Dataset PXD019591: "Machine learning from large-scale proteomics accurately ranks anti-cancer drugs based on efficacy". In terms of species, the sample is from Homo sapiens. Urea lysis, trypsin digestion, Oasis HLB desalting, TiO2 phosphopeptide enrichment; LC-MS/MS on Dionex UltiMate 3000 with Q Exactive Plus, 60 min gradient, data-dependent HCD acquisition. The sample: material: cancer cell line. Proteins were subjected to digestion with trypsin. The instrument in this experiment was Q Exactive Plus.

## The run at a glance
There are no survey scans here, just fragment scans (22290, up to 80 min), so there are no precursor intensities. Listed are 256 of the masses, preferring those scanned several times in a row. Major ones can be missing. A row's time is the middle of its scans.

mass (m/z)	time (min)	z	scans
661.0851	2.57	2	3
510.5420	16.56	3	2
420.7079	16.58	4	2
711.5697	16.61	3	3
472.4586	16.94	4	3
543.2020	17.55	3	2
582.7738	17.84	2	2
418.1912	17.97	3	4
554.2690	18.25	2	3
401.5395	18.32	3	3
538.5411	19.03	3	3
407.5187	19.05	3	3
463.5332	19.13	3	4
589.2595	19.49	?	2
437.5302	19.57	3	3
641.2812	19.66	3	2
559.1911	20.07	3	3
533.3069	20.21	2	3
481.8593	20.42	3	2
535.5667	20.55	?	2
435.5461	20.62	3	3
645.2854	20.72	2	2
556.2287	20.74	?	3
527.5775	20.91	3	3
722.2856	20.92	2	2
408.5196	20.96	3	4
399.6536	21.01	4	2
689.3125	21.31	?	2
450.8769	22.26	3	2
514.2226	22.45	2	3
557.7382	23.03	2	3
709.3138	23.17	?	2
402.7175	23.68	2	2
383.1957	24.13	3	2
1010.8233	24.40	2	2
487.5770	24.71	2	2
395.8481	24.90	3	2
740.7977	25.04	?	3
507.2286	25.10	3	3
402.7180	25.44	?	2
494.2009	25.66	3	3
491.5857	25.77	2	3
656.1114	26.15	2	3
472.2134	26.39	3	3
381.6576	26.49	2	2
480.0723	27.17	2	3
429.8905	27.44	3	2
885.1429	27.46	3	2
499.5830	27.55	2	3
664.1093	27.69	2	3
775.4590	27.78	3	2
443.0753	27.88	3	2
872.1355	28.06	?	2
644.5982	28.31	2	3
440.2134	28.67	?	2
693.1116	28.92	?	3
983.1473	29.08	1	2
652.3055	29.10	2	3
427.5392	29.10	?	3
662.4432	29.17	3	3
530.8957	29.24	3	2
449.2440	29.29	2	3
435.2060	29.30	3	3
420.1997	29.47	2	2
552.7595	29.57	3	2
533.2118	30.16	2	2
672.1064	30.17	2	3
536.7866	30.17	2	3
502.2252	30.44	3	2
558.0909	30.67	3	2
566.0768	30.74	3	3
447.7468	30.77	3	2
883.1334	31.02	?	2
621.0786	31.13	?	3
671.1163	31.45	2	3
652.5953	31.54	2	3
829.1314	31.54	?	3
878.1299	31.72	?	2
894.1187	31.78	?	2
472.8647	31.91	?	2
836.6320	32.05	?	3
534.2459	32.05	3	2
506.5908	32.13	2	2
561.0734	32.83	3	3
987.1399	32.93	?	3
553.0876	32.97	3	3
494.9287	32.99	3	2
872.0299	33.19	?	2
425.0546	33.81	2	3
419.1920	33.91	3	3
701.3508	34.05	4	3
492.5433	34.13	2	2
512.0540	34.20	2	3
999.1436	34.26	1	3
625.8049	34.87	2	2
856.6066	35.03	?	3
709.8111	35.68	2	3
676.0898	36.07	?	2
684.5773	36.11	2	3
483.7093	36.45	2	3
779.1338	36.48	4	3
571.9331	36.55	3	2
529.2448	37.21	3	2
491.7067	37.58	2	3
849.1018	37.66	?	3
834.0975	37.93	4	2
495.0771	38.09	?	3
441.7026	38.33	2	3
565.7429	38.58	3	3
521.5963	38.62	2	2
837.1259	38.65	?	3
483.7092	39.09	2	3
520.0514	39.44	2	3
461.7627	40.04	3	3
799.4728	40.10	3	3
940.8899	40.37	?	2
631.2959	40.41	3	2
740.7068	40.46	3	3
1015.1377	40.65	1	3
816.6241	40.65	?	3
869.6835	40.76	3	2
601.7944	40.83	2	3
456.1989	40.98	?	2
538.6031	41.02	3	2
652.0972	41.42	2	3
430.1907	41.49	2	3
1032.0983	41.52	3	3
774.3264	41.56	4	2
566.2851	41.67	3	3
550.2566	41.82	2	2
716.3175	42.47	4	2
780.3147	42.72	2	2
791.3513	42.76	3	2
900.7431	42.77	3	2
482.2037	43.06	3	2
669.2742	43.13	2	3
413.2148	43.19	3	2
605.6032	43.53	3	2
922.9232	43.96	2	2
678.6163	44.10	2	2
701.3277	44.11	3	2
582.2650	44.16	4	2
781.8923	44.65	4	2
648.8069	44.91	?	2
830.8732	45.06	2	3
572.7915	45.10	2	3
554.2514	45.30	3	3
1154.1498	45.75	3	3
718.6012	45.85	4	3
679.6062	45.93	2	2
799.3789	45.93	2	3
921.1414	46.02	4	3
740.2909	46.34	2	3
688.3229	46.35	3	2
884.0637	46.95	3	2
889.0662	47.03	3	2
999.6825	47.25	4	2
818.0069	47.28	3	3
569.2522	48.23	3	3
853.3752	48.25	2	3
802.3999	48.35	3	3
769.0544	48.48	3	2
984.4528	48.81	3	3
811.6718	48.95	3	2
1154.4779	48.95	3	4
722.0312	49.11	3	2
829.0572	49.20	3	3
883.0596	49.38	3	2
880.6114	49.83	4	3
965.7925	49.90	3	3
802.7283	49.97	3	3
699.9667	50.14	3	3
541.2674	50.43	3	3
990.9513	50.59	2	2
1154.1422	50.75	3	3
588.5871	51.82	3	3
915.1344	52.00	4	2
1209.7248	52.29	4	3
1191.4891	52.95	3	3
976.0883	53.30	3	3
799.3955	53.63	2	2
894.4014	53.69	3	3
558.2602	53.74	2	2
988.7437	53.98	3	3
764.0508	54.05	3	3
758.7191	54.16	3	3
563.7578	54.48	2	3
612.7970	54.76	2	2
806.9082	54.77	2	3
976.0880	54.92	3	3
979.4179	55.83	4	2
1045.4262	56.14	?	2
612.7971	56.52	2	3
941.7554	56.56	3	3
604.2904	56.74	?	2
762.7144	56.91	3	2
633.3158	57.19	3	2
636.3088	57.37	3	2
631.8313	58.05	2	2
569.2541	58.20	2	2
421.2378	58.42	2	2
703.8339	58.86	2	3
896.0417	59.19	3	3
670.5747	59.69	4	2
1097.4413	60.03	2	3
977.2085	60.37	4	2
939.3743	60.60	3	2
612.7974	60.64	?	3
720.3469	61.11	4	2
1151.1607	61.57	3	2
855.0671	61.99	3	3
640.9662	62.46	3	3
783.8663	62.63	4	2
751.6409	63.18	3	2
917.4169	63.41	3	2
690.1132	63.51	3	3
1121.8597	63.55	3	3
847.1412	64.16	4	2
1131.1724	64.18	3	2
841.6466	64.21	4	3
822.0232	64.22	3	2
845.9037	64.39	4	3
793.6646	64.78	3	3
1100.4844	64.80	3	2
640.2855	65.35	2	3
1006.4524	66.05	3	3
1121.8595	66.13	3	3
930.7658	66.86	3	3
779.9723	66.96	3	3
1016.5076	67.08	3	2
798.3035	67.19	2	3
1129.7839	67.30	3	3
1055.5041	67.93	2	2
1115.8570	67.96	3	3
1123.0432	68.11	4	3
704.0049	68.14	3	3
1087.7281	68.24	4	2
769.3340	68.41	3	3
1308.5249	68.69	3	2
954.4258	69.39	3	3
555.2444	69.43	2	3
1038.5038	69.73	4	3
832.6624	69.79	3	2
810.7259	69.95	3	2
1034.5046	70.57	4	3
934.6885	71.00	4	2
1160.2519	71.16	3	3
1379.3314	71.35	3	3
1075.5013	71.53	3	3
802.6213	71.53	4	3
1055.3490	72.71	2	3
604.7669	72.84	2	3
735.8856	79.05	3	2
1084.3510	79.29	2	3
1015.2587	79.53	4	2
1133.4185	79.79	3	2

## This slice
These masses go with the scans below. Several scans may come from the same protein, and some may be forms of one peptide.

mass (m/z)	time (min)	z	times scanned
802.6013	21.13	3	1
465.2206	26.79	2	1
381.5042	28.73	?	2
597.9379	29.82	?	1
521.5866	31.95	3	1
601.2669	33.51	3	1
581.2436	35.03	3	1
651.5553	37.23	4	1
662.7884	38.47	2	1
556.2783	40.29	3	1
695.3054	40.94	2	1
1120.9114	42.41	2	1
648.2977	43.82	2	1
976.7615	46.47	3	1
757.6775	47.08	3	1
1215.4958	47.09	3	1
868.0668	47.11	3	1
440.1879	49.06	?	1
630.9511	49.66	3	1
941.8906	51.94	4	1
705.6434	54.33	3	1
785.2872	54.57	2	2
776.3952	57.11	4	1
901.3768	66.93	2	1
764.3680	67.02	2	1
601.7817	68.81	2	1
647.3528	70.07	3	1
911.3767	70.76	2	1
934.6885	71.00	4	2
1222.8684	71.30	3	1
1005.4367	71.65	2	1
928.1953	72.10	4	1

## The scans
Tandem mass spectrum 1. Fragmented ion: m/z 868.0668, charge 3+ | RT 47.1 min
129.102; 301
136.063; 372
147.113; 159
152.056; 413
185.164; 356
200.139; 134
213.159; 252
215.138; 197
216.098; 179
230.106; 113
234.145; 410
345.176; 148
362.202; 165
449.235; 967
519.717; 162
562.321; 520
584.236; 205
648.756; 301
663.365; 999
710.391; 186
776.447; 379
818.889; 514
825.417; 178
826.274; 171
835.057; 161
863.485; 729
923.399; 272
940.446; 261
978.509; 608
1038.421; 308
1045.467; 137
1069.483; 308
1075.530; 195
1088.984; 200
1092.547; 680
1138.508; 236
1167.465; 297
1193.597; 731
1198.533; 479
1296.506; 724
Assignments:
mz,ion
147.11,y1
234.15,y2
362.20,y3
449.24,y4
562.32,y5
663.37,y6
776.45,y7
863.49,y8
978.51,y9
1092.55,y10
1193.60,y11
213.16,b2
923.40,b8
1038.42,b9
519.72,b9^2
1167.47,b10
584.24,b10^2
1296.51,b11
648.76,b11^2
129.10,y1-H2O
345.18,y3-NH3
1075.53,y10-NH3
710.39,b7-H3PO4
825.42,b8-H3PO4
940.45,b9-H3PO4
1069.48,b10-H3PO4
1198.53,b11-H3PO4
185.16,a2
215.14,int LT
216.10,int TN
Suggested sequence: VLSRNS[+79.9663]ADDEELTNDSLTLSQSK (0.55); VLS[+79.9663]RNSADDEELTNDSLTLSQSK (0.45)
The doubt is over which residue is modified.
Protein: PHD finger protein 14 (PHF14, O94880)

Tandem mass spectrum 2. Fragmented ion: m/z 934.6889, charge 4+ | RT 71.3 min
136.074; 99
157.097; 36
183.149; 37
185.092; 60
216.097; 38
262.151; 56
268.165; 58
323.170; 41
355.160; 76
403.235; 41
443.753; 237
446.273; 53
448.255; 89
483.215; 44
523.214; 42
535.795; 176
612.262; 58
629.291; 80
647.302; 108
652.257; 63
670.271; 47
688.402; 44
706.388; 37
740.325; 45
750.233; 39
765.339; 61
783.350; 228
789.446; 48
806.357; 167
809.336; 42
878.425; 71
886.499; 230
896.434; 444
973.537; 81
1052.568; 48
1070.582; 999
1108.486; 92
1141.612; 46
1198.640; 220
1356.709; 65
Assignments:
mz,ion
262.15,y2
446.27,y4
688.40,y6
789.45,y7
886.50,y8
443.75,y8^2
973.54,y9
1070.58,y10
535.80,y10^2
1141.61,y11
1198.64,y12
1356.71,y14
1052.57,y10-H2O
670.27,b7-H3PO4
750.23,b7-H2O
783.35,b8-H3PO4
896.43,b9-H3PO4
157.10,int PS-CO
185.09,int PS
216.10,int GAS
268.17,int PLG
355.16,int PEQ
612.26,int PEQQE
647.30,int PLGYSE
136.07,immonium Y
Suggested sequence: EGS[+79.9663]LGDELLPLGYSEPEQQEGASAGAPSPTLELASR (0.85)
Protein: BTB/POZ domain-containing protein KCTD12 (KCTD12, Q96CX2)

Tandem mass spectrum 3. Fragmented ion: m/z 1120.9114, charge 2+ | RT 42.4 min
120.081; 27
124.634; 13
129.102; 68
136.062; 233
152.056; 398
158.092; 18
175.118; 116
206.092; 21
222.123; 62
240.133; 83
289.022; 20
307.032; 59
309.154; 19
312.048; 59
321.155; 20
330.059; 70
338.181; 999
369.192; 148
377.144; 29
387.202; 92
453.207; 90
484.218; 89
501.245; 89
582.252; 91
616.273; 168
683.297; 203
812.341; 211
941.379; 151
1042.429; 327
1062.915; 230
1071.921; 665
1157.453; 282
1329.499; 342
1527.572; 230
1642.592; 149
Assignments:
mz,ion
175.12,y1
338.18,y2
453.21,y3
582.25,y4
683.30,y5
812.34,y6
941.38,y7
1042.43,y8
1157.45,y9
1329.50,y11
240.13,b2
387.20,b3
501.25,b4
616.27,b5
158.09,y1-NH3
321.16,y2-NH3
1527.57,y13-H3PO4
1642.59,y14-H3PO4
222.12,b2-H2O
369.19,b3-H2O
484.22,b4-NH3
1071.92,precursor-H3PO4^2
377.14,int FND
120.08,immonium F
Suggested sequence: [-17.0265]-QKFNDS[+79.9663]EGDDTEETEDYR (0.99)
Protein: Bcl-2-associated transcription factor 1 (BCLAF1, Q9NYF8)

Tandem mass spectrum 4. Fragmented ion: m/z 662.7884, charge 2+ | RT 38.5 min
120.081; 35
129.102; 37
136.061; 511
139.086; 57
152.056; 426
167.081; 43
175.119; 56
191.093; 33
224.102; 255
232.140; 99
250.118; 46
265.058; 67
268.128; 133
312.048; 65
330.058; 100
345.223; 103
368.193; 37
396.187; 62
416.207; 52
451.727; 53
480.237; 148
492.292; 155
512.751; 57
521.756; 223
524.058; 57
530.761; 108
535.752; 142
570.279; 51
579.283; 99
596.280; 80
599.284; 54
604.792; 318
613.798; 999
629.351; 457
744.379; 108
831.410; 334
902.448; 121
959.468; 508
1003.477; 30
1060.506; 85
Assignments:
mz,ion
175.12,y1
232.14,y2
345.22,y3
492.29,y4
629.35,y5
744.38,y6
831.41,y7
416.21,y7^2
902.45,y8
451.73,y8^2
959.47,y9
480.24,y9^2
1060.51,y10
530.76,y10^2
579.28,y11^2
265.06,b2
521.76,y10-H2O^2
570.28,y11-H2O^2
167.08,b2-H3PO4
268.13,b3-H3PO4
396.19,b5-H3PO4
613.80,precursor-H3PO4^2
120.08,immonium F
Suggested sequence: S[+79.9663]PTGASDHFLGR (0.99)
Protein: BAH and coiled-coil domain-containing protein 1 (BAHCC1, Q9P281)

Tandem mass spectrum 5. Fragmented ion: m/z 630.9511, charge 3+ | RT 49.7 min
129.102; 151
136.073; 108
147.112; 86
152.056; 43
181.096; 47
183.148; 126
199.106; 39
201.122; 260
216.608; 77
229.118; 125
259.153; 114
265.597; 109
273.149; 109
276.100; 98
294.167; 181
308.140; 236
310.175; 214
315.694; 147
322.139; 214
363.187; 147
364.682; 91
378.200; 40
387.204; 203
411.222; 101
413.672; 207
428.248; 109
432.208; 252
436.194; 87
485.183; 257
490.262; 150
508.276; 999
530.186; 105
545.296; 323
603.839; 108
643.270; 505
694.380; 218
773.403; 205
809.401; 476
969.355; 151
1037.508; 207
Assignments:
mz,ion
147.11,y1
310.18,y2
411.22,y3
508.28,y4
694.38,y6
809.40,y7
1037.51,y9
294.17,b2
969.36,b7
485.18,b7^2
129.10,y1-H2O
490.26,y4-H2O
363.19,b3-H3PO4
530.19,b4-H3PO4
265.60,b4-H3PO4^2
643.27,b5-H3PO4
322.14,b5-H3PO4^2
436.19,b7-H3PO4^2
181.10,int PT-H2O
199.11,int PT
201.12,int ID-CO
229.12,int ID
136.07,immonium Y
Suggested sequence: RHS[+79.9663]S[+79.9663]LIDIDSVPTYK (0.99)
Protein: RAS guanyl-releasing protein 2 (RASGRP2, Q7LDG7)

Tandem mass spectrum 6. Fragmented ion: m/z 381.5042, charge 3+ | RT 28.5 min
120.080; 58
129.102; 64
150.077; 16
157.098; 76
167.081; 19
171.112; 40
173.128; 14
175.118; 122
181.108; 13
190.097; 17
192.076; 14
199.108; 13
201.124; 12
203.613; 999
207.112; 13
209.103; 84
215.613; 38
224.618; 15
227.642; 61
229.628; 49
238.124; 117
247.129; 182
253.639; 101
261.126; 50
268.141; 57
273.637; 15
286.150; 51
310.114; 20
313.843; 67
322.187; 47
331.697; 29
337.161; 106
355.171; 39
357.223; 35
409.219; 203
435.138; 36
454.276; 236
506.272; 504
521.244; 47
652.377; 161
Assignments:
mz,ion
175.12,y1
322.19,y2
409.22,y3
506.27,y4
253.64,y4^2
286.15,b2
268.14,b2-H2O
355.17,b3-H3PO4
435.14,b3-H2O
310.11,b5-H2O^2
120.08,immonium F
Suggested sequence: ERS[+79.9663]PSPSFR (0.75); ERSPS[+79.9663]PSFR (0.20)
The doubt is over which residue is modified.
Protein: Choline-phosphate cytidylyltransferase A (PCYT1A, P49585)

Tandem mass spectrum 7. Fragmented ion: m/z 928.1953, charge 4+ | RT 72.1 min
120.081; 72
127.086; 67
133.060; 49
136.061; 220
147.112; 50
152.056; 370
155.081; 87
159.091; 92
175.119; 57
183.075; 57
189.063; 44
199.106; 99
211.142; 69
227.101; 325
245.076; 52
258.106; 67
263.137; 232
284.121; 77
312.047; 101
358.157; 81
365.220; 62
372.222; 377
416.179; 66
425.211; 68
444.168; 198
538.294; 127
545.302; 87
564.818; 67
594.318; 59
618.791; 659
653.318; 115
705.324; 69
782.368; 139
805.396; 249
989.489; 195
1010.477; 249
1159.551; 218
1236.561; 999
Assignments:
mz,ion
175.12,y1
425.21,y3
538.29,y4
653.32,y5
782.37,y6
1010.48,y8
1236.56,y10
618.79,y10^2
444.17,b4
183.08,b2-NH3
127.09,int GP-CO
155.08,int GP
199.11,int PE-CO
211.14,int IP
227.10,int PE
245.08,int DE
284.12,int GPE
358.16,int DEI
120.08,immonium F
Suggested sequence: AQDEIPALS[+79.9663]VSRPQTGLSFLGPEPEDLEDLYSR (0.30); AQDEIPALSVS[+79.9663]RPQTGLSFLGPEPEDLEDLYSR (0.25); AQDEIPALSVSRPQTGLS[+79.9663]FLGPEPEDLEDLYSR (0.25); AQDEIPALSVSRPQT[+79.9663]GLSFLGPEPEDLEDLYSR (0.10)
The doubt is over which residue is modified.
Protein: 26S proteasome regulatory subunit 6B (PSMC4, P43686)

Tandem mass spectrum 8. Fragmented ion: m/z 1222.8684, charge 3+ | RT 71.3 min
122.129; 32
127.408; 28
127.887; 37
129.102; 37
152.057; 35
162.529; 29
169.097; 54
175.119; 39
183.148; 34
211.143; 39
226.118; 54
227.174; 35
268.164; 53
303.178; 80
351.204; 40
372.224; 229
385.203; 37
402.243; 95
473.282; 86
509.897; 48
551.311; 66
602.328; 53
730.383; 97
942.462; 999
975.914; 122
Assignments:
mz,ion
175.12,y1
303.18,y2
402.24,y3
473.28,y4
602.33,y5
730.38,y6
942.46,y8
551.31,b6
169.10,int PA
183.15,int PL-CO
211.14,int PL
268.16,int PAV
Suggested sequence: GPSPLVTMT[+79.9663]PAVPAVTPVDEESS[+79.9663]DGEPDQEAVQR at M+1 (0.10); GPSPLVTMT[+79.9663]PAVPAVT[+79.9663]PVDEESSDGEPDQEAVQR at M+1 (0.10); GPSPLVTMT[+79.9663]PAVPAVTPVDEES[+79.9663]SDGEPDQEAVQR at M+1 (0.05); GPS[+79.9663]PLVTMTPAVPAVTPVDEESS[+79.9663]DGEPDQEAVQR at M+1 (0.05)
The doubt is over which residue is modified.
Protein: a variant or close relative of Serine/threonine-protein kinase SIK3 (SIK3, Q9Y2K2), if the peptide is right

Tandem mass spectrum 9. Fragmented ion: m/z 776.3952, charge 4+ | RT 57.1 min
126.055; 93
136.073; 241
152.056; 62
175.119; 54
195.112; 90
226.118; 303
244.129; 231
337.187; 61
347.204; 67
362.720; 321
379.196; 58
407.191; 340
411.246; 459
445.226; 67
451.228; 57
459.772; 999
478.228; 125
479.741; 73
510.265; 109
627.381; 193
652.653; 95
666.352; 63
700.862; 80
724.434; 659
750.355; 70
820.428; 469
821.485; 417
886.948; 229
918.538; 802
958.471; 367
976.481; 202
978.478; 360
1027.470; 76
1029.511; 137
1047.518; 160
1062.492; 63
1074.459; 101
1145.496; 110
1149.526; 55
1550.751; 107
Assignments:
mz,ion
627.38,y7
724.43,y8
362.72,y8^2
821.49,y9
411.25,y9^2
918.54,y10
459.77,y10^2
451.23,b5-H3PO4
1550.75,b16-H3PO4
1027.47,b21-H2O^2
195.11,int PP
337.19,int PPAA
Suggested sequence: NS[+79.9663]PGLGSLVSPHGPHMPPAASIPPPPGLGGVK (0.40); NSPGLGSLVS[+79.9663]PHGPHMPPAASIPPPPGLGGVK (0.10)
The doubt is over which residue is modified.
Protein: RING finger protein 214 (RNF214, Q8ND24), if the peptide is right

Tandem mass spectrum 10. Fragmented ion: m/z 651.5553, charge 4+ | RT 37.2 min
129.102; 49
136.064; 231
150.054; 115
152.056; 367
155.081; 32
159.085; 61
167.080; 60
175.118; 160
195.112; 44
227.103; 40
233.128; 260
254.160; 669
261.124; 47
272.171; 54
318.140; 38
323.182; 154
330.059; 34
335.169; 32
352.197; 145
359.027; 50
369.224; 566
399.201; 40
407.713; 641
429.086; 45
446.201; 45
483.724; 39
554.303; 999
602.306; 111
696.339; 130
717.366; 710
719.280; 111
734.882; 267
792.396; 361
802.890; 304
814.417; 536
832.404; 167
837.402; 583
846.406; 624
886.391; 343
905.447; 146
Assignments:
mz,ion
175.12,y1
272.17,y2
369.22,y3
554.30,y5
717.37,y6
814.42,y7
407.71,y7^2
734.88,y14^2
792.40,y15^2
905.45,y17^2
254.16,b2
352.20,y3-NH3
399.20,y7-NH3^2
323.18,b3-H3PO4
719.28,b7-H2O
696.34,b8-H3PO4
802.89,b17-H3PO4^2
846.41,b18-H3PO4^2
886.39,b18-H2O^2
155.08,int GP
195.11,int PP
227.10,int PE
233.13,int PY-CO
261.12,int PY
446.20,int PYGQ
Suggested sequence: RPS[+79.9663]GTGTGPEDGRPSLGSPYGQPPR (0.75); RPSGT[+79.9663]GTGPEDGRPSLGSPYGQPPR (0.15)
The doubt is over which residue is modified.
Protein: PDZ and LIM domain protein 4 (PDLIM4, P50479)

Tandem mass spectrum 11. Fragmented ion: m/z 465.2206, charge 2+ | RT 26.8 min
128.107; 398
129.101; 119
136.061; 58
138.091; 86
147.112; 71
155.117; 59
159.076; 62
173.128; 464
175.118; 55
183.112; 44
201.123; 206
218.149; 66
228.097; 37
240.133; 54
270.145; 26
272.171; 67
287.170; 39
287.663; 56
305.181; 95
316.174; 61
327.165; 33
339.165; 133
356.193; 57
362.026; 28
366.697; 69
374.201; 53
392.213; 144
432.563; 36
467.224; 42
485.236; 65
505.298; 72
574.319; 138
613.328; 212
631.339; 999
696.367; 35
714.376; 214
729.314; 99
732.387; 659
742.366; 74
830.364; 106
Assignments:
mz,ion
147.11,y1
218.15,y2
305.18,y3
392.21,y4
505.30,y5
729.31,y7
830.36,y8
201.12,b2
129.10,y1-H2O
287.17,y3-H2O
374.20,y4-H2O
574.32,y6-H3PO4
287.66,y6-H3PO4^2
631.34,y7-H3PO4
316.17,y7-H3PO4^2
732.39,y8-H3PO4
366.70,y8-H3PO4^2
183.11,b2-H2O
240.13,b3-H2O
327.17,b4-H3PO4
173.13,a2
159.08,int TG
Suggested sequence: VTGS[+79.9663]LSSAK (0.99)
Protein: Flap endonuclease 1 (FEN1, P39748)

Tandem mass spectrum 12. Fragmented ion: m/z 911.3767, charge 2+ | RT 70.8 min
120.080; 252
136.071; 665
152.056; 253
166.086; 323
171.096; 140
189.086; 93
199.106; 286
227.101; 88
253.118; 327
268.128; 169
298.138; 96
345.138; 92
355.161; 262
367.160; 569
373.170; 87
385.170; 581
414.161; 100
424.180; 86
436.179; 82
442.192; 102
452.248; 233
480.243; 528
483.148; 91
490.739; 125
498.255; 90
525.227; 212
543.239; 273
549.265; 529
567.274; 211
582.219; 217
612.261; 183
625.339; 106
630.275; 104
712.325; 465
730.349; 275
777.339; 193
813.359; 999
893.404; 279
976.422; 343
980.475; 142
Assignments:
mz,ion
166.09,y1
253.12,y2
813.36,y8
976.42,y9
483.15,b4
385.17,b4-H3PO4
498.26,b5-H3PO4
373.17,int PTSS
120.08,immonium F
Suggested sequence: SS[+79.9663]LDLSYYPTSSSTSF (0.45); S[+79.9663]SLDLSYYPTSSSTSF (0.40)
The doubt is over which residue is modified.
Protein: Emerin (EMD, P50402)

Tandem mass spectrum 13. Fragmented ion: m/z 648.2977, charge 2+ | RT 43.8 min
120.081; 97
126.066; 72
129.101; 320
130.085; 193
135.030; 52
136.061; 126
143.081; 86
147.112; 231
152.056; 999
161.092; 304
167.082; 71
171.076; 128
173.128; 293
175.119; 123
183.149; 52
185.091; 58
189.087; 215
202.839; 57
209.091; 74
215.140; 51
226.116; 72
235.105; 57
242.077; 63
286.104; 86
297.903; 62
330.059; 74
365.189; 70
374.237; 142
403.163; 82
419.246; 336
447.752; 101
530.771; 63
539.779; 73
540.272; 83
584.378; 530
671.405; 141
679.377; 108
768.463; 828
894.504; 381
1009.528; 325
Assignments:
mz,ion
147.11,y1
374.24,y4
584.38,y6
671.41,y7
768.46,y8
189.09,b2
129.10,y1-H2O
130.09,y1-NH3
419.25,y9-H3PO4^2
894.50,y10-H3PO4
447.75,y10-H3PO4^2
1009.53,y11-H3PO4
171.08,b2-H2O
286.10,b3-H2O
161.09,a2
167.08,int PS-H2O
185.09,int PS
Suggested sequence: TSDGS[+79.9663]PSPLGGIK (0.99)
Protein: 5'-3' exoribonuclease 2 (XRN2, Q9H0D6)

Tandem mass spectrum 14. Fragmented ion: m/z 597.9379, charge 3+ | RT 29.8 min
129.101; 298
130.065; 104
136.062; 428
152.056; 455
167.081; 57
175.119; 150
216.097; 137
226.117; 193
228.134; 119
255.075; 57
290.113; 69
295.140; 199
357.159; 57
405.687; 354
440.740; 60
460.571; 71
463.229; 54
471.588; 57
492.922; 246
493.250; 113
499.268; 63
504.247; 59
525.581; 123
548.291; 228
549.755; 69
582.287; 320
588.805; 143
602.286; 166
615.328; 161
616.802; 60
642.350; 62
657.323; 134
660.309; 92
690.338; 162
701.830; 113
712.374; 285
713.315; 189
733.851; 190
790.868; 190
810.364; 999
Assignments:
mz,ion
175.12,y1
713.32,y6
357.16,y6^2
810.36,y7
405.69,y7^2
582.29,y10^2
228.13,b2
616.80,y11-H3PO4^2
690.34,y12-H3PO4^2
733.85,y13-H3PO4^2
790.87,y14-H3PO4^2
Suggested sequence: INSFS[+79.9663]PQKPPGHC[+57.0215]SR (0.99)
Protein: Fanconi anemia group J protein (BRIP1, Q9BX63)

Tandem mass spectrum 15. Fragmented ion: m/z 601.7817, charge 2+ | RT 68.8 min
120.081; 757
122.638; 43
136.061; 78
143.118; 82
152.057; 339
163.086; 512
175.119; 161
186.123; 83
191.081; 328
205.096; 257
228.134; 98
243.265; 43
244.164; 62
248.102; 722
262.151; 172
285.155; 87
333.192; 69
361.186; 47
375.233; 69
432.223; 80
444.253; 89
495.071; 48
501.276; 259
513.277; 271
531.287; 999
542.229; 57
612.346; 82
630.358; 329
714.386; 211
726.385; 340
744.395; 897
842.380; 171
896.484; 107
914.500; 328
Assignments:
mz,ion
175.12,y1
361.19,y3
432.22,y4
531.29,y5
842.38,b8
513.28,y5-H2O
Suggested sequence: GQQPC[+57.0215]TVAEGR (0.45)
Protein: Scavenger receptor class F member 2 (SCARF2, Q96GP6), if the peptide is right

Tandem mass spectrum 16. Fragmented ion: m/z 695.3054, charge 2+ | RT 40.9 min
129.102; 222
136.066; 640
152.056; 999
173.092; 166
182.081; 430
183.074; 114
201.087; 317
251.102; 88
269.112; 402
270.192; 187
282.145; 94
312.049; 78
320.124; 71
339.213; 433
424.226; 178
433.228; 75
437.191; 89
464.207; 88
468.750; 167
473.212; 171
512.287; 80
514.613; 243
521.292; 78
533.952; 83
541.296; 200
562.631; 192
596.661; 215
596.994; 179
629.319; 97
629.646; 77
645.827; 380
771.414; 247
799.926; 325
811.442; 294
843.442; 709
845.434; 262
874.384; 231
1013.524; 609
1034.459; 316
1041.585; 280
Assignments:
mz,ion
182.08,y1
269.11,y2
270.19,b2
437.19,b3
1034.46,b10
251.10,y2-H2O
339.21,b3-H3PO4
874.38,b8-H2O
433.23,b9-H3PO4^2
473.21,b9-H2O^2
468.75,b10-H3PO4^2
282.15,int PPS
Suggested sequence: RLS[+79.9663]PPSSSAASSY (0.95)
Protein: Emerin (EMD, P50402)

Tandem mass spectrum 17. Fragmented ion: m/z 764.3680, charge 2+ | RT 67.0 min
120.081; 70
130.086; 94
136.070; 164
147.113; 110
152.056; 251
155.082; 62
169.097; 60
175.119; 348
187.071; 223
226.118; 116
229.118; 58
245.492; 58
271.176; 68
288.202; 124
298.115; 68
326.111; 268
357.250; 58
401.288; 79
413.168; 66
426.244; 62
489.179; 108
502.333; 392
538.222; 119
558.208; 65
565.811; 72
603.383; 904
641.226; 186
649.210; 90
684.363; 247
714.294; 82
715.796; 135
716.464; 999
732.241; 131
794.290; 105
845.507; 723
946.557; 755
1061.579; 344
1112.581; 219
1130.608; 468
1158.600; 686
Assignments:
mz,ion
175.12,y1
288.20,y2
401.29,y3
502.33,y4
603.38,y5
716.46,y6
845.51,y7
946.56,y8
1061.58,y9
187.07,b2
271.18,y2-NH3
1130.61,y10-H3PO4
565.81,y10-H3PO4^2
714.29,b7-H3PO4
229.12,int DL
Suggested sequence: ADLS[+79.9663]DTELTTLLR (0.99)
Protein: Emerin (EMD, P50402)

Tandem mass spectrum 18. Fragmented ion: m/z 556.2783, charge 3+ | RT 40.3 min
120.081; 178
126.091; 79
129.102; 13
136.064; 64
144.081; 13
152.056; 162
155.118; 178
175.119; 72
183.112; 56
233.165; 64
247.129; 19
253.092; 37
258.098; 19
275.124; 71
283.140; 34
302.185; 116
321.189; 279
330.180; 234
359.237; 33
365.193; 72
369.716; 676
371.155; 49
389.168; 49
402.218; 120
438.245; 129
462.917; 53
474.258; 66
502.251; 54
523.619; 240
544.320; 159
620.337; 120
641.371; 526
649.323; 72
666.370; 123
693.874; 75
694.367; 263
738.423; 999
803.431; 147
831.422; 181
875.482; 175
Assignments:
mz,ion
175.12,y1
359.24,y3
544.32,y5
641.37,y6
321.19,y6^2
738.42,y7
369.72,y7^2
875.48,y8
438.25,y8^2
620.34,y11^2
693.87,y12^2
462.92,y12^3
183.11,b2-H3PO4
330.18,b3-H3PO4
694.37,b6-H3PO4
831.42,b7-H3PO4
253.09,a2
523.62,precursor-H3PO4^3
247.13,int HH-CO
275.12,int HH
283.14,int PGQ
365.19,int INH
389.17,int NHH
502.25,int INHH
120.08,immonium F
Suggested sequence: S[+79.9663]LFINHHPPGQIAR (0.99)
Protein: Cyclin-Y (CCNY, Q8ND76)

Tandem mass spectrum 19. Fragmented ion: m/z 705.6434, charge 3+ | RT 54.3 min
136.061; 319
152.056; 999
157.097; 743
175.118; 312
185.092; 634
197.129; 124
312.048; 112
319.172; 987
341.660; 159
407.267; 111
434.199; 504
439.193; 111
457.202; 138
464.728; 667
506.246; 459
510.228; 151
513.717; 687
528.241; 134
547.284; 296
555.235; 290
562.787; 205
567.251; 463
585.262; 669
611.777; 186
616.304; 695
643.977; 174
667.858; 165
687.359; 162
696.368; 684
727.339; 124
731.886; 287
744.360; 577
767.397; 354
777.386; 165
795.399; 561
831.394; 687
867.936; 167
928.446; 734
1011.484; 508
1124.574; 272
Assignments:
mz,ion
175.12,y1
319.17,y3
434.20,y4
547.28,y5
513.72,y9^2
185.09,b2
457.20,b6
528.24,b7
585.26,b8
795.40,b10
616.30,y6-H3PO4
744.36,y7-H3PO4
831.39,y8-H3PO4
928.45,y9-H3PO4
464.73,y9-H3PO4^2
555.24,y10-H3PO4^2
611.78,y11-H3PO4^2
439.19,b6-H2O
510.23,b7-H2O
567.25,b8-H2O
777.39,b10-H2O
157.10,a2
Suggested sequence: SPSGGAAGPLLT[+79.9663]PSQS[+79.9663]LDGSR (0.98)
Protein: BTB/POZ domain-containing protein KCTD12 (KCTD12, Q96CX2)

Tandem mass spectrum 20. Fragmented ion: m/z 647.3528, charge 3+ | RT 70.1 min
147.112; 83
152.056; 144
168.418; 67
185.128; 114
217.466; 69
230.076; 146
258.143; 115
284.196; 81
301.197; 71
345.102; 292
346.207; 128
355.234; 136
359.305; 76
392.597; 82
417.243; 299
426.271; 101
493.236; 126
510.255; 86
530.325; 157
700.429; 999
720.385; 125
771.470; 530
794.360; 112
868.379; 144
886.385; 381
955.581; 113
Assignments:
mz,ion
147.11,y1
346.21,y3
417.24,y4
530.33,y5
700.43,y7
771.47,y8
955.58,y10
230.08,b2
345.10,b3
886.39,b9
258.14,y2-NH3
868.38,b9-H2O
185.13,int AL
284.20,int VAL
355.23,int AVAL
Suggested sequence: NDDIQGTAAVALAGLLAAQK (0.99)
Protein: NAD-dependent malic enzyme, mitochondrial (ME2, P23368)

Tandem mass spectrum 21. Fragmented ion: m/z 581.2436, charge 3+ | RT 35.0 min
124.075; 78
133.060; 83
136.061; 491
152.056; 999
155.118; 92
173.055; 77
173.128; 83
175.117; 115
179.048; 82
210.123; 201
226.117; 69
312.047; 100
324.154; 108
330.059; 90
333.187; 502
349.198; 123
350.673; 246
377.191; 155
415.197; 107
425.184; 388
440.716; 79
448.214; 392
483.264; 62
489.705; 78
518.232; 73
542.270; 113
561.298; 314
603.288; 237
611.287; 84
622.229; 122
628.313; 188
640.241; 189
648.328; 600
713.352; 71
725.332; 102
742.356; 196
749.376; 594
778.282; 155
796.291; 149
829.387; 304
Assignments:
mz,ion
175.12,y1
333.19,y3
448.21,y4
561.30,y5
648.33,y6
749.38,y7
640.24,b6
542.27,b6-H3PO4
622.23,b6-H2O
796.29,b8-H3PO4
Suggested sequence: S[+79.9663]RTASGS[+79.9663]SVTSLDGTR (0.25); SRT[+79.9663]ASGS[+79.9663]SVTSLDGTR (0.15); SRTAS[+79.9663]GS[+79.9663]SVTSLDGTR (0.15); S[+79.9663]RTASGSS[+79.9663]VTSLDGTR (0.10)
The doubt is over which residue is modified.
Protein: Protein NDRG1 (NDRG1, Q92597), if the peptide is right

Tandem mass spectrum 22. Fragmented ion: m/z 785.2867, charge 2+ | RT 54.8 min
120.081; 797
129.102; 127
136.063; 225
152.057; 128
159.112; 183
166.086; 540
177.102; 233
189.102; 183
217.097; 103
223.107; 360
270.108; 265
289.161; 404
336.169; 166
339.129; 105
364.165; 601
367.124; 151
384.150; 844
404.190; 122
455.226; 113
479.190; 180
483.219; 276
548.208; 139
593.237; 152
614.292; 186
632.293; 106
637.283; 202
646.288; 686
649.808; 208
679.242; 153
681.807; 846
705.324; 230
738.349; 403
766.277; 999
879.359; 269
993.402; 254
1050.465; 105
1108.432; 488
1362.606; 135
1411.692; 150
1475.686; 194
Assignments:
mz,ion
289.16,y2
404.19,y3
679.24,y5
766.28,y6
879.36,y7
993.40,y8
1108.43,y9
217.10,b2-H3PO4
364.17,b3-H3PO4
479.19,b4-H3PO4
593.24,b5-H3PO4
120.08,immonium F
Suggested sequence: S[+79.9663]FFDNISC[+57.0215]DDNR (0.99)
Protein: Protein LSM14 homolog A (LSM14A, Q8ND56)

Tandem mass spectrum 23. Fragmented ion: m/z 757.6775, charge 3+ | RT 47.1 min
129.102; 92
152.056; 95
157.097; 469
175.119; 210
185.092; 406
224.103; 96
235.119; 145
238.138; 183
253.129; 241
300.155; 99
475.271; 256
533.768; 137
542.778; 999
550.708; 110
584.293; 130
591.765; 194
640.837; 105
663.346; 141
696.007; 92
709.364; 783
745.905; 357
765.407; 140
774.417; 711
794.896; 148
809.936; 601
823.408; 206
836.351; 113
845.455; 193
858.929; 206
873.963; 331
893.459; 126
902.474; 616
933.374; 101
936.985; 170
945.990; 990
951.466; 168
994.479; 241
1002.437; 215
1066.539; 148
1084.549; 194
Relative to scan 19, the neutral mass is about 156.10 Da heavier. The peaks in common include scan 19's b2 and y1. Shifted by that mass, divided by the ion's charge: scan 19's y3 to 475.27 (y4 here), y9^2 to 591.77 (y10^2 here).
Assignments:
mz,ion
175.12,y1
475.27,y4
238.14,y4^2
591.77,y10^2
185.09,b2
1084.55,y10-H3PO4
542.78,y10-H3PO4^2
794.90,y14-H3PO4^2
823.41,y15-H3PO4^2
858.93,y16-H3PO4^2
951.47,y19-H3PO4^2
157.10,a2
Suggested sequence: SPSGGAAGPLLT[+79.9663]PS[+79.9663]QSLDGSRR (0.50); SPSGGAAGPLLT[+79.9663]PSQS[+79.9663]LDGSRR (0.35)
The doubt is over which residue is modified.
Protein: BTB/POZ domain-containing protein KCTD12 (KCTD12, Q96CX2)

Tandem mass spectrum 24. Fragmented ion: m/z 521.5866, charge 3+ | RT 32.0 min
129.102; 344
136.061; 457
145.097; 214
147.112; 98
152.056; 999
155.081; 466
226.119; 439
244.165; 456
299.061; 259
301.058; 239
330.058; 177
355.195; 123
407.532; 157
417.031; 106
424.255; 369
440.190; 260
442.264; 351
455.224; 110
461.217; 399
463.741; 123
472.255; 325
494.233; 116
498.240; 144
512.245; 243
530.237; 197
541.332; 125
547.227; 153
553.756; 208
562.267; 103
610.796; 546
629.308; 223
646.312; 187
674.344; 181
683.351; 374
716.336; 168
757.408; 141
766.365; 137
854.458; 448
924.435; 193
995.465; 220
Assignments:
mz,ion
147.11,y1
244.17,y2
442.26,y4
541.33,y5
757.41,y7
854.46,y8
424.26,y4-H2O
683.35,y13-H3PO4^2
226.12,b3-H3PO4
924.44,b9-H3PO4
129.10,a2
355.20,int KEP
Suggested sequence: VGS[+79.9663]QKEPSEVPTPK (0.99)
Protein: High mobility group protein HMG-I/HMG-Y (HMGA1, P17096)

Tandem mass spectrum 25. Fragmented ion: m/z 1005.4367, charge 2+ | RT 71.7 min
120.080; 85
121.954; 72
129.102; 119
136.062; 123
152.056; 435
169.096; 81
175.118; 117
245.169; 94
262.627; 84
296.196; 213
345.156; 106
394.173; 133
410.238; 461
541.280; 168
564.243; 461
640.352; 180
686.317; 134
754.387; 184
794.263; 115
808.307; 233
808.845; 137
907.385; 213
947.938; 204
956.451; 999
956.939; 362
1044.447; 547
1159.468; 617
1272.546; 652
Assignments:
mz,ion
175.12,y1
564.24,y4
808.31,y6
907.39,y7
1044.45,y8
1159.47,y9
1272.55,y10
686.32,y11^2
808.85,y13^2
394.17,b3
296.20,b3-H3PO4
410.24,b4-H3PO4
541.28,b5-H3PO4
640.35,b6-H3PO4
956.45,precursor-H3PO4^2
345.16,int NMV
Suggested sequence: S[+79.9663]LINMVLDHVEDMEER (0.99)
Protein: DNA excision repair protein ERCC-6-like (ERCC6L, Q2NKX8)

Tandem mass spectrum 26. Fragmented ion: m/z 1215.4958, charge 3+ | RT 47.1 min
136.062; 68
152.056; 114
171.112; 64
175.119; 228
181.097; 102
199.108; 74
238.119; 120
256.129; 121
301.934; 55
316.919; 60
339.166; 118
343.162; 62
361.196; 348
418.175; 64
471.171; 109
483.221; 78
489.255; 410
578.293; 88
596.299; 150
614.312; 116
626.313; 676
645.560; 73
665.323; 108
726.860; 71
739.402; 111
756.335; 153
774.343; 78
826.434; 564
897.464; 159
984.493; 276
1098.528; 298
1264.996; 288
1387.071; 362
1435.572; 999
Assignments:
mz,ion
175.12,y1
361.20,y2
489.26,y3
626.31,y4
739.40,y5
826.43,y6
897.46,y7
984.49,y8
1098.53,y9
1265.00,y20^2
256.13,b3
614.31,b7
774.34,b8
1387.07,y24-H3PO4^2
238.12,b3-H2O
339.17,b4-H2O
483.22,b6-H2O
596.30,b7-H2O
756.34,b8-H2O
171.11,int GL
181.10,int PT-H2O
199.11,int PT
343.16,int GPTS
418.18,int SGLC[+57.0215]
471.17,int PEED
Suggested sequence: TGPTSGLC[+57.0215]PSASPEEDEES[+79.9663]EDYQNSASIHQWR (0.70); TGPTSGLC[+57.0215]PSAS[+79.9663]PEEDEESEDYQNSASIHQWR (0.15)
The doubt is over which residue is modified.
Protein: Linker for activation of T-cells family member 2 (LAT2, Q9GZY6)

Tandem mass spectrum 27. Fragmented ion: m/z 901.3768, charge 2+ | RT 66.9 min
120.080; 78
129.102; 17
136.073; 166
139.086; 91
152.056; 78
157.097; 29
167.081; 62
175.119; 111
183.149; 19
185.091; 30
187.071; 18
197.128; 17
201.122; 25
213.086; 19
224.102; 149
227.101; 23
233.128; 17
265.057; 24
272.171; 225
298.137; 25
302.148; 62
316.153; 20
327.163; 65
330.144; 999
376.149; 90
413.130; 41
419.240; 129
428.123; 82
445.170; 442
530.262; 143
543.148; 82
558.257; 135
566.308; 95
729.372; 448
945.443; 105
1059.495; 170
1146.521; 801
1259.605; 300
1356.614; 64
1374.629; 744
Assignments:
mz,ion
175.12,y1
272.17,y2
419.24,y3
566.31,y4
729.37,y5
945.44,y7
1059.50,y8
1146.52,y9
1259.61,y10
1374.63,y11
265.06,b2
428.12,b3
543.15,b4
1356.61,y11-H2O
167.08,b2-H3PO4
330.14,b3-H3PO4
445.17,b4-H3PO4
558.26,b5-H3PO4
201.12,int IS
298.14,int DIS-H2O
316.15,int DIS
376.15,int PYD
120.08,immonium F
136.07,immonium Y
Suggested sequence: S[+79.9663]PYDISNTDYFFPR (0.99)
Protein: Interleukin-6 receptor subunit alpha (IL6R, P08887)

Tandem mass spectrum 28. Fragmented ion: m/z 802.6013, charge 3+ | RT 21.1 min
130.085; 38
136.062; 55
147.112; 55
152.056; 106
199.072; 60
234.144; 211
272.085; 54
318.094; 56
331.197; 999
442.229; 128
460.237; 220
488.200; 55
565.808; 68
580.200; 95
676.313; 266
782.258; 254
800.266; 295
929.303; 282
Assignments:
mz,ion
147.11,y1
234.14,y2
331.20,y3
460.24,y4
676.31,y6
800.27,b7
929.30,b8
130.09,y1-NH3
442.23,y4-H2O
488.20,y9-H3PO4^2
199.07,b2-H2O
580.20,b5-H2O
782.26,b7-H2O
318.09,int DSD
Suggested sequence: ESEHDSDESSDDDS[+79.9663]DSEEPSK (0.35); ESEHDSDESS[+79.9663]DDDSDSEEPSK (0.30); ESEHDSDES[+79.9663]SDDDSDSEEPSK (0.20)
The doubt is over which residue is modified.
Protein: Receptor-type tyrosine-protein phosphatase C (PTPRC, P08575)

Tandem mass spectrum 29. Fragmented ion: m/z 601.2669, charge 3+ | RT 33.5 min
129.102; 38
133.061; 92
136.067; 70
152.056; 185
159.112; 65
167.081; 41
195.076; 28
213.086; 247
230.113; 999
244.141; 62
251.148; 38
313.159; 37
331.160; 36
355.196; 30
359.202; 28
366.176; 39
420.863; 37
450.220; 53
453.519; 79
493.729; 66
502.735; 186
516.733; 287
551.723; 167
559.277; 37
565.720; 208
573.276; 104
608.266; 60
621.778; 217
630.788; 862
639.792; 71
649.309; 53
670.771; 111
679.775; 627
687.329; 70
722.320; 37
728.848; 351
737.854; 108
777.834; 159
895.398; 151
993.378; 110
Assignments:
mz,ion
133.06,y1
230.11,y2
331.16,y3
559.28,y5
244.14,b2
993.38,b9
565.72,b10^2
679.78,b12^2
213.09,y2-NH3
313.16,b3-H3PO4
450.22,b4-H3PO4
895.40,b9-H3PO4
516.73,b10-H3PO4^2
573.28,b11-H3PO4^2
630.79,b12-H3PO4^2
670.77,b12-H2O^2
687.33,b13-H3PO4^2
737.85,b14-H3PO4^2
777.83,b14-H2O^2
251.15,int HL
366.18,int HLD
Suggested sequence: SRS[+79.9663]HTSEGAHLDITPN (0.85); S[+79.9663]RSHTSEGAHLDITPN (0.10)
The doubt is over which residue is modified.
Protein: Protein NDRG1 (NDRG1, Q92597)

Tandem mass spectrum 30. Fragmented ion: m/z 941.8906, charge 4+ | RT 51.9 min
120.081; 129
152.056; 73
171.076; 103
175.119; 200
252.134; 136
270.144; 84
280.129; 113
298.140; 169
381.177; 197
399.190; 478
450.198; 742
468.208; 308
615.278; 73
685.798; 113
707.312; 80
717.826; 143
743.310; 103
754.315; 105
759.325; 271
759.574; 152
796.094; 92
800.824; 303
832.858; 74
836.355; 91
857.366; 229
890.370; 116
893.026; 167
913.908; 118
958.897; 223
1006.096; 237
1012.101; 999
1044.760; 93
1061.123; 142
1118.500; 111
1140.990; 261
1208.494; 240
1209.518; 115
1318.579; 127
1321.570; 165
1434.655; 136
Assignments:
mz,ion
175.12,y1
707.31,y5
836.36,y6
1044.76,y26^3
298.14,b3
399.19,b4
1208.49,y10-H3PO4
1321.57,y11-H3PO4
1434.66,y12-H3PO4
717.83,y12-H3PO4^2
832.86,y14-H3PO4^2
890.37,y15-H3PO4^2
958.90,y16-H3PO4^2
1140.99,y19-H3PO4^2
1209.52,y20-H3PO4^2
1318.58,y22-H3PO4^2
280.13,b3-H2O
381.18,b4-H2O
468.21,b5-H2O
615.28,b6-H2O
171.08,a2
270.14,a3
120.08,immonium F
Suggested sequence: [-17.0265]-QSVTSFPDADAFHHQVHDDDLLSSS[+79.9663]EEEC[+57.0215]KDR (0.30); [-17.0265]-QSVTSFPDADAFHHQVHDDDLLS[+79.9663]SSEEEC[+57.0215]KDR (0.30); [-17.0265]-QSVTSFPDADAFHHQVHDDDLLSS[+79.9663]SEEEC[+57.0215]KDR (0.30)
The doubt is over which residue is modified.
Protein: Emerin (EMD, P50402)

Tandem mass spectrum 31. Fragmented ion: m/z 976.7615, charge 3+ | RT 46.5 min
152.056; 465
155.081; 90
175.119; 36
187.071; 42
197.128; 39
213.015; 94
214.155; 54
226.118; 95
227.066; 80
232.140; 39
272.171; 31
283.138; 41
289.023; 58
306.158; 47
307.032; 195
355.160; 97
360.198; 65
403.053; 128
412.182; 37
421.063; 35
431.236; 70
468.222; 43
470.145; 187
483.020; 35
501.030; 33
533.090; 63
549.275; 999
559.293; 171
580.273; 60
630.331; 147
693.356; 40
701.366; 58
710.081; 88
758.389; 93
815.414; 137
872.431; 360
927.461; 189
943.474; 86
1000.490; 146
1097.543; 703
Assignments:
mz,ion
175.12,y1
232.14,y2
360.20,y4
431.24,y5
559.29,y7
630.33,y8
701.37,y9
758.39,y10
815.41,y11
872.43,y12
943.47,y13
1000.49,y14
1097.54,y15
549.28,y15^2
214.16,a2
155.08,int PG
187.07,int EG
226.12,int PGA
283.14,int PGAG
355.16,int PGAE
412.18,int PGAEG
Suggested sequence: QLPGAEGPAIS[+79.9663]DGEEGGGEPGAGGGAAGAAGAGR (0.90)
Protein: La-related protein 1 (LARP1, Q6PKG0)

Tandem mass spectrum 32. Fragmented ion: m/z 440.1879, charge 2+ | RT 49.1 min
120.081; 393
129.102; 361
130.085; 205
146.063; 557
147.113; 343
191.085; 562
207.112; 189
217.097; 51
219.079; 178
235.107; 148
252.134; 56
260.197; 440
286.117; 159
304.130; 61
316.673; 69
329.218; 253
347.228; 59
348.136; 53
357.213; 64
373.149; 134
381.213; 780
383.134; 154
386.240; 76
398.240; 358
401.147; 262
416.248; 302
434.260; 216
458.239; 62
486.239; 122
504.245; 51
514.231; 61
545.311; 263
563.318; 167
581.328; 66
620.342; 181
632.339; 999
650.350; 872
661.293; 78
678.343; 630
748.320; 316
Assignments:
mz,ion
147.11,y1
260.20,y2
347.23,y3
514.23,y4
661.29,y5
748.32,y6
219.08,b2
129.10,y1-H2O
130.09,y1-NH3
329.22,y3-H2O
416.25,y4-H3PO4
563.32,y5-H3PO4
650.35,y6-H3PO4
348.14,b3-H2O
191.09,a2
207.11,int SF-CO
217.10,int SF-H2O
235.11,int SF
120.08,immonium F
Suggested sequence: MSFS[+79.9663]SLK (0.55); MSFSS[+79.9663]LK (0.25); MS[+79.9663]FSSLK (0.20)
The doubt is over which residue is modified.
Protein: Merlin (NF2, P35240)

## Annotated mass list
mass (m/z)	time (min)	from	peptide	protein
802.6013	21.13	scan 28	ESEHDSDESSDDDS[+79.9663]DSEEPSK (site uncertain)	PTPRC
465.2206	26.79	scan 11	VTGS[+79.9663]LSSAK	FEN1
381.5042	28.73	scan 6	ERS[+79.9663]PSPSFR (site uncertain)	PCYT1A
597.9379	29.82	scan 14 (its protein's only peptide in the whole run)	INSFS[+79.9663]PQKPPGHC[+57.0215]SR	BRIP1 (rests on one peptide)
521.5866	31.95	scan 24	VGS[+79.9663]QKEPSEVPTPK	HMGA1
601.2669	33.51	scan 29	SRS[+79.9663]HTSEGAHLDITPN (site uncertain)	NDRG1
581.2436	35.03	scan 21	S[+79.9663]RTASGS[+79.9663]SVTSLDGTR (only a guess)	NDRG1, if the peptide is right
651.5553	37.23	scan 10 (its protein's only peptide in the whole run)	RPS[+79.9663]GTGTGPEDGRPSLGSPYGQPPR (site uncertain)	PDLIM4 (rests on one peptide)
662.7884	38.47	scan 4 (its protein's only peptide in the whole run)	S[+79.9663]PTGASDHFLGR	BAHCC1 (rests on one peptide)
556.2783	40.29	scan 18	S[+79.9663]LFINHHPPGQIAR	CCNY
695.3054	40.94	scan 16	RLS[+79.9663]PPSSSAASSY	EMD
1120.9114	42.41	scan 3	[-17.0265]-QKFNDS[+79.9663]EGDDTEETEDYR	BCLAF1
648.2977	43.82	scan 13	TSDGS[+79.9663]PSPLGGIK	XRN2
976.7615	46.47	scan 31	QLPGAEGPAIS[+79.9663]DGEEGGGEPGAGGGAAGAAGAGR	LARP1
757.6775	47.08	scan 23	SPSGGAAGPLLT[+79.9663]PS[+79.9663]QSLDGSRR (site uncertain)	KCTD12
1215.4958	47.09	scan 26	TGPTSGLC[+57.0215]PSASPEEDEES[+79.9663]EDYQNSASIHQWR (site uncertain)	LAT2
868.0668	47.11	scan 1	VLSRNS[+79.9663]ADDEELTNDSLTLSQSK (site uncertain)	PHF14
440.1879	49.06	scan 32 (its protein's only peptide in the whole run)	MSFS[+79.9663]SLK (site uncertain)	NF2 (rests on one peptide)
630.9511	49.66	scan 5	RHS[+79.9663]S[+79.9663]LIDIDSVPTYK	RASGRP2
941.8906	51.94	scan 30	[-17.0265]-QSVTSFPDADAFHHQVHDDDLLSSS[+79.9663]EEEC[+57.0215]KDR (site uncertain)	EMD
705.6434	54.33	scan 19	SPSGGAAGPLLT[+79.9663]PSQS[+79.9663]LDGSR	KCTD12
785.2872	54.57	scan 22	S[+79.9663]FFDNISC[+57.0215]DDNR	LSM14A
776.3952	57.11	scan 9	NS[+79.9663]PGLGSLVSPHGPHMPPAASIPPPPGLGGVK (only a guess)	RNF214, if the peptide is right
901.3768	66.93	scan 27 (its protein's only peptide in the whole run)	S[+79.9663]PYDISNTDYFFPR	IL6R (rests on one peptide)
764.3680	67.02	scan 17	ADLS[+79.9663]DTELTTLLR	EMD
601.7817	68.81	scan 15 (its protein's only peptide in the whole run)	GQQPC[+57.0215]TVAEGR (only a guess)	SCARF2, if the peptide is right (rests on one peptide)
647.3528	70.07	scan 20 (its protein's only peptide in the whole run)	NDDIQGTAAVALAGLLAAQK	ME2 (rests on one peptide)
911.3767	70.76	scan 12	SS[+79.9663]LDLSYYPTSSSTSF (site uncertain)	EMD
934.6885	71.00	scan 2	EGS[+79.9663]LGDELLPLGYSEPEQQEGASAGAPSPTLELASR	KCTD12
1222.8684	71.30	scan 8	GPSPLVTMT[+79.9663]PAVPAVTPVDEESS[+79.9663]DGEPDQEAVQR at M+1 (only a guess)	a variant or close relative of SIK3, if the peptide is right
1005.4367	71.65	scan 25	S[+79.9663]LINMVLDHVEDMEER	ERCC6L
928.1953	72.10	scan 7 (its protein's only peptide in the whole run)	AQDEIPALS[+79.9663]VSRPQTGLSFLGPEPEDLEDLYSR (site uncertain)	PSMC4 (rests on one peptide)

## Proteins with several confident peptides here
- Scans 2, 19 and 23: 3 peptides of BTB/POZ domain-containing protein KCTD12 (KCTD12, Q96CX2). These scans cover residues 149-206 of its 325 residues.
- Scans 12, 16, 17 and 30: 4 peptides of Emerin (EMD, P50402). These scans cover residues 5-17, 47-59, 119-150 and 175-190 of its 254 residues.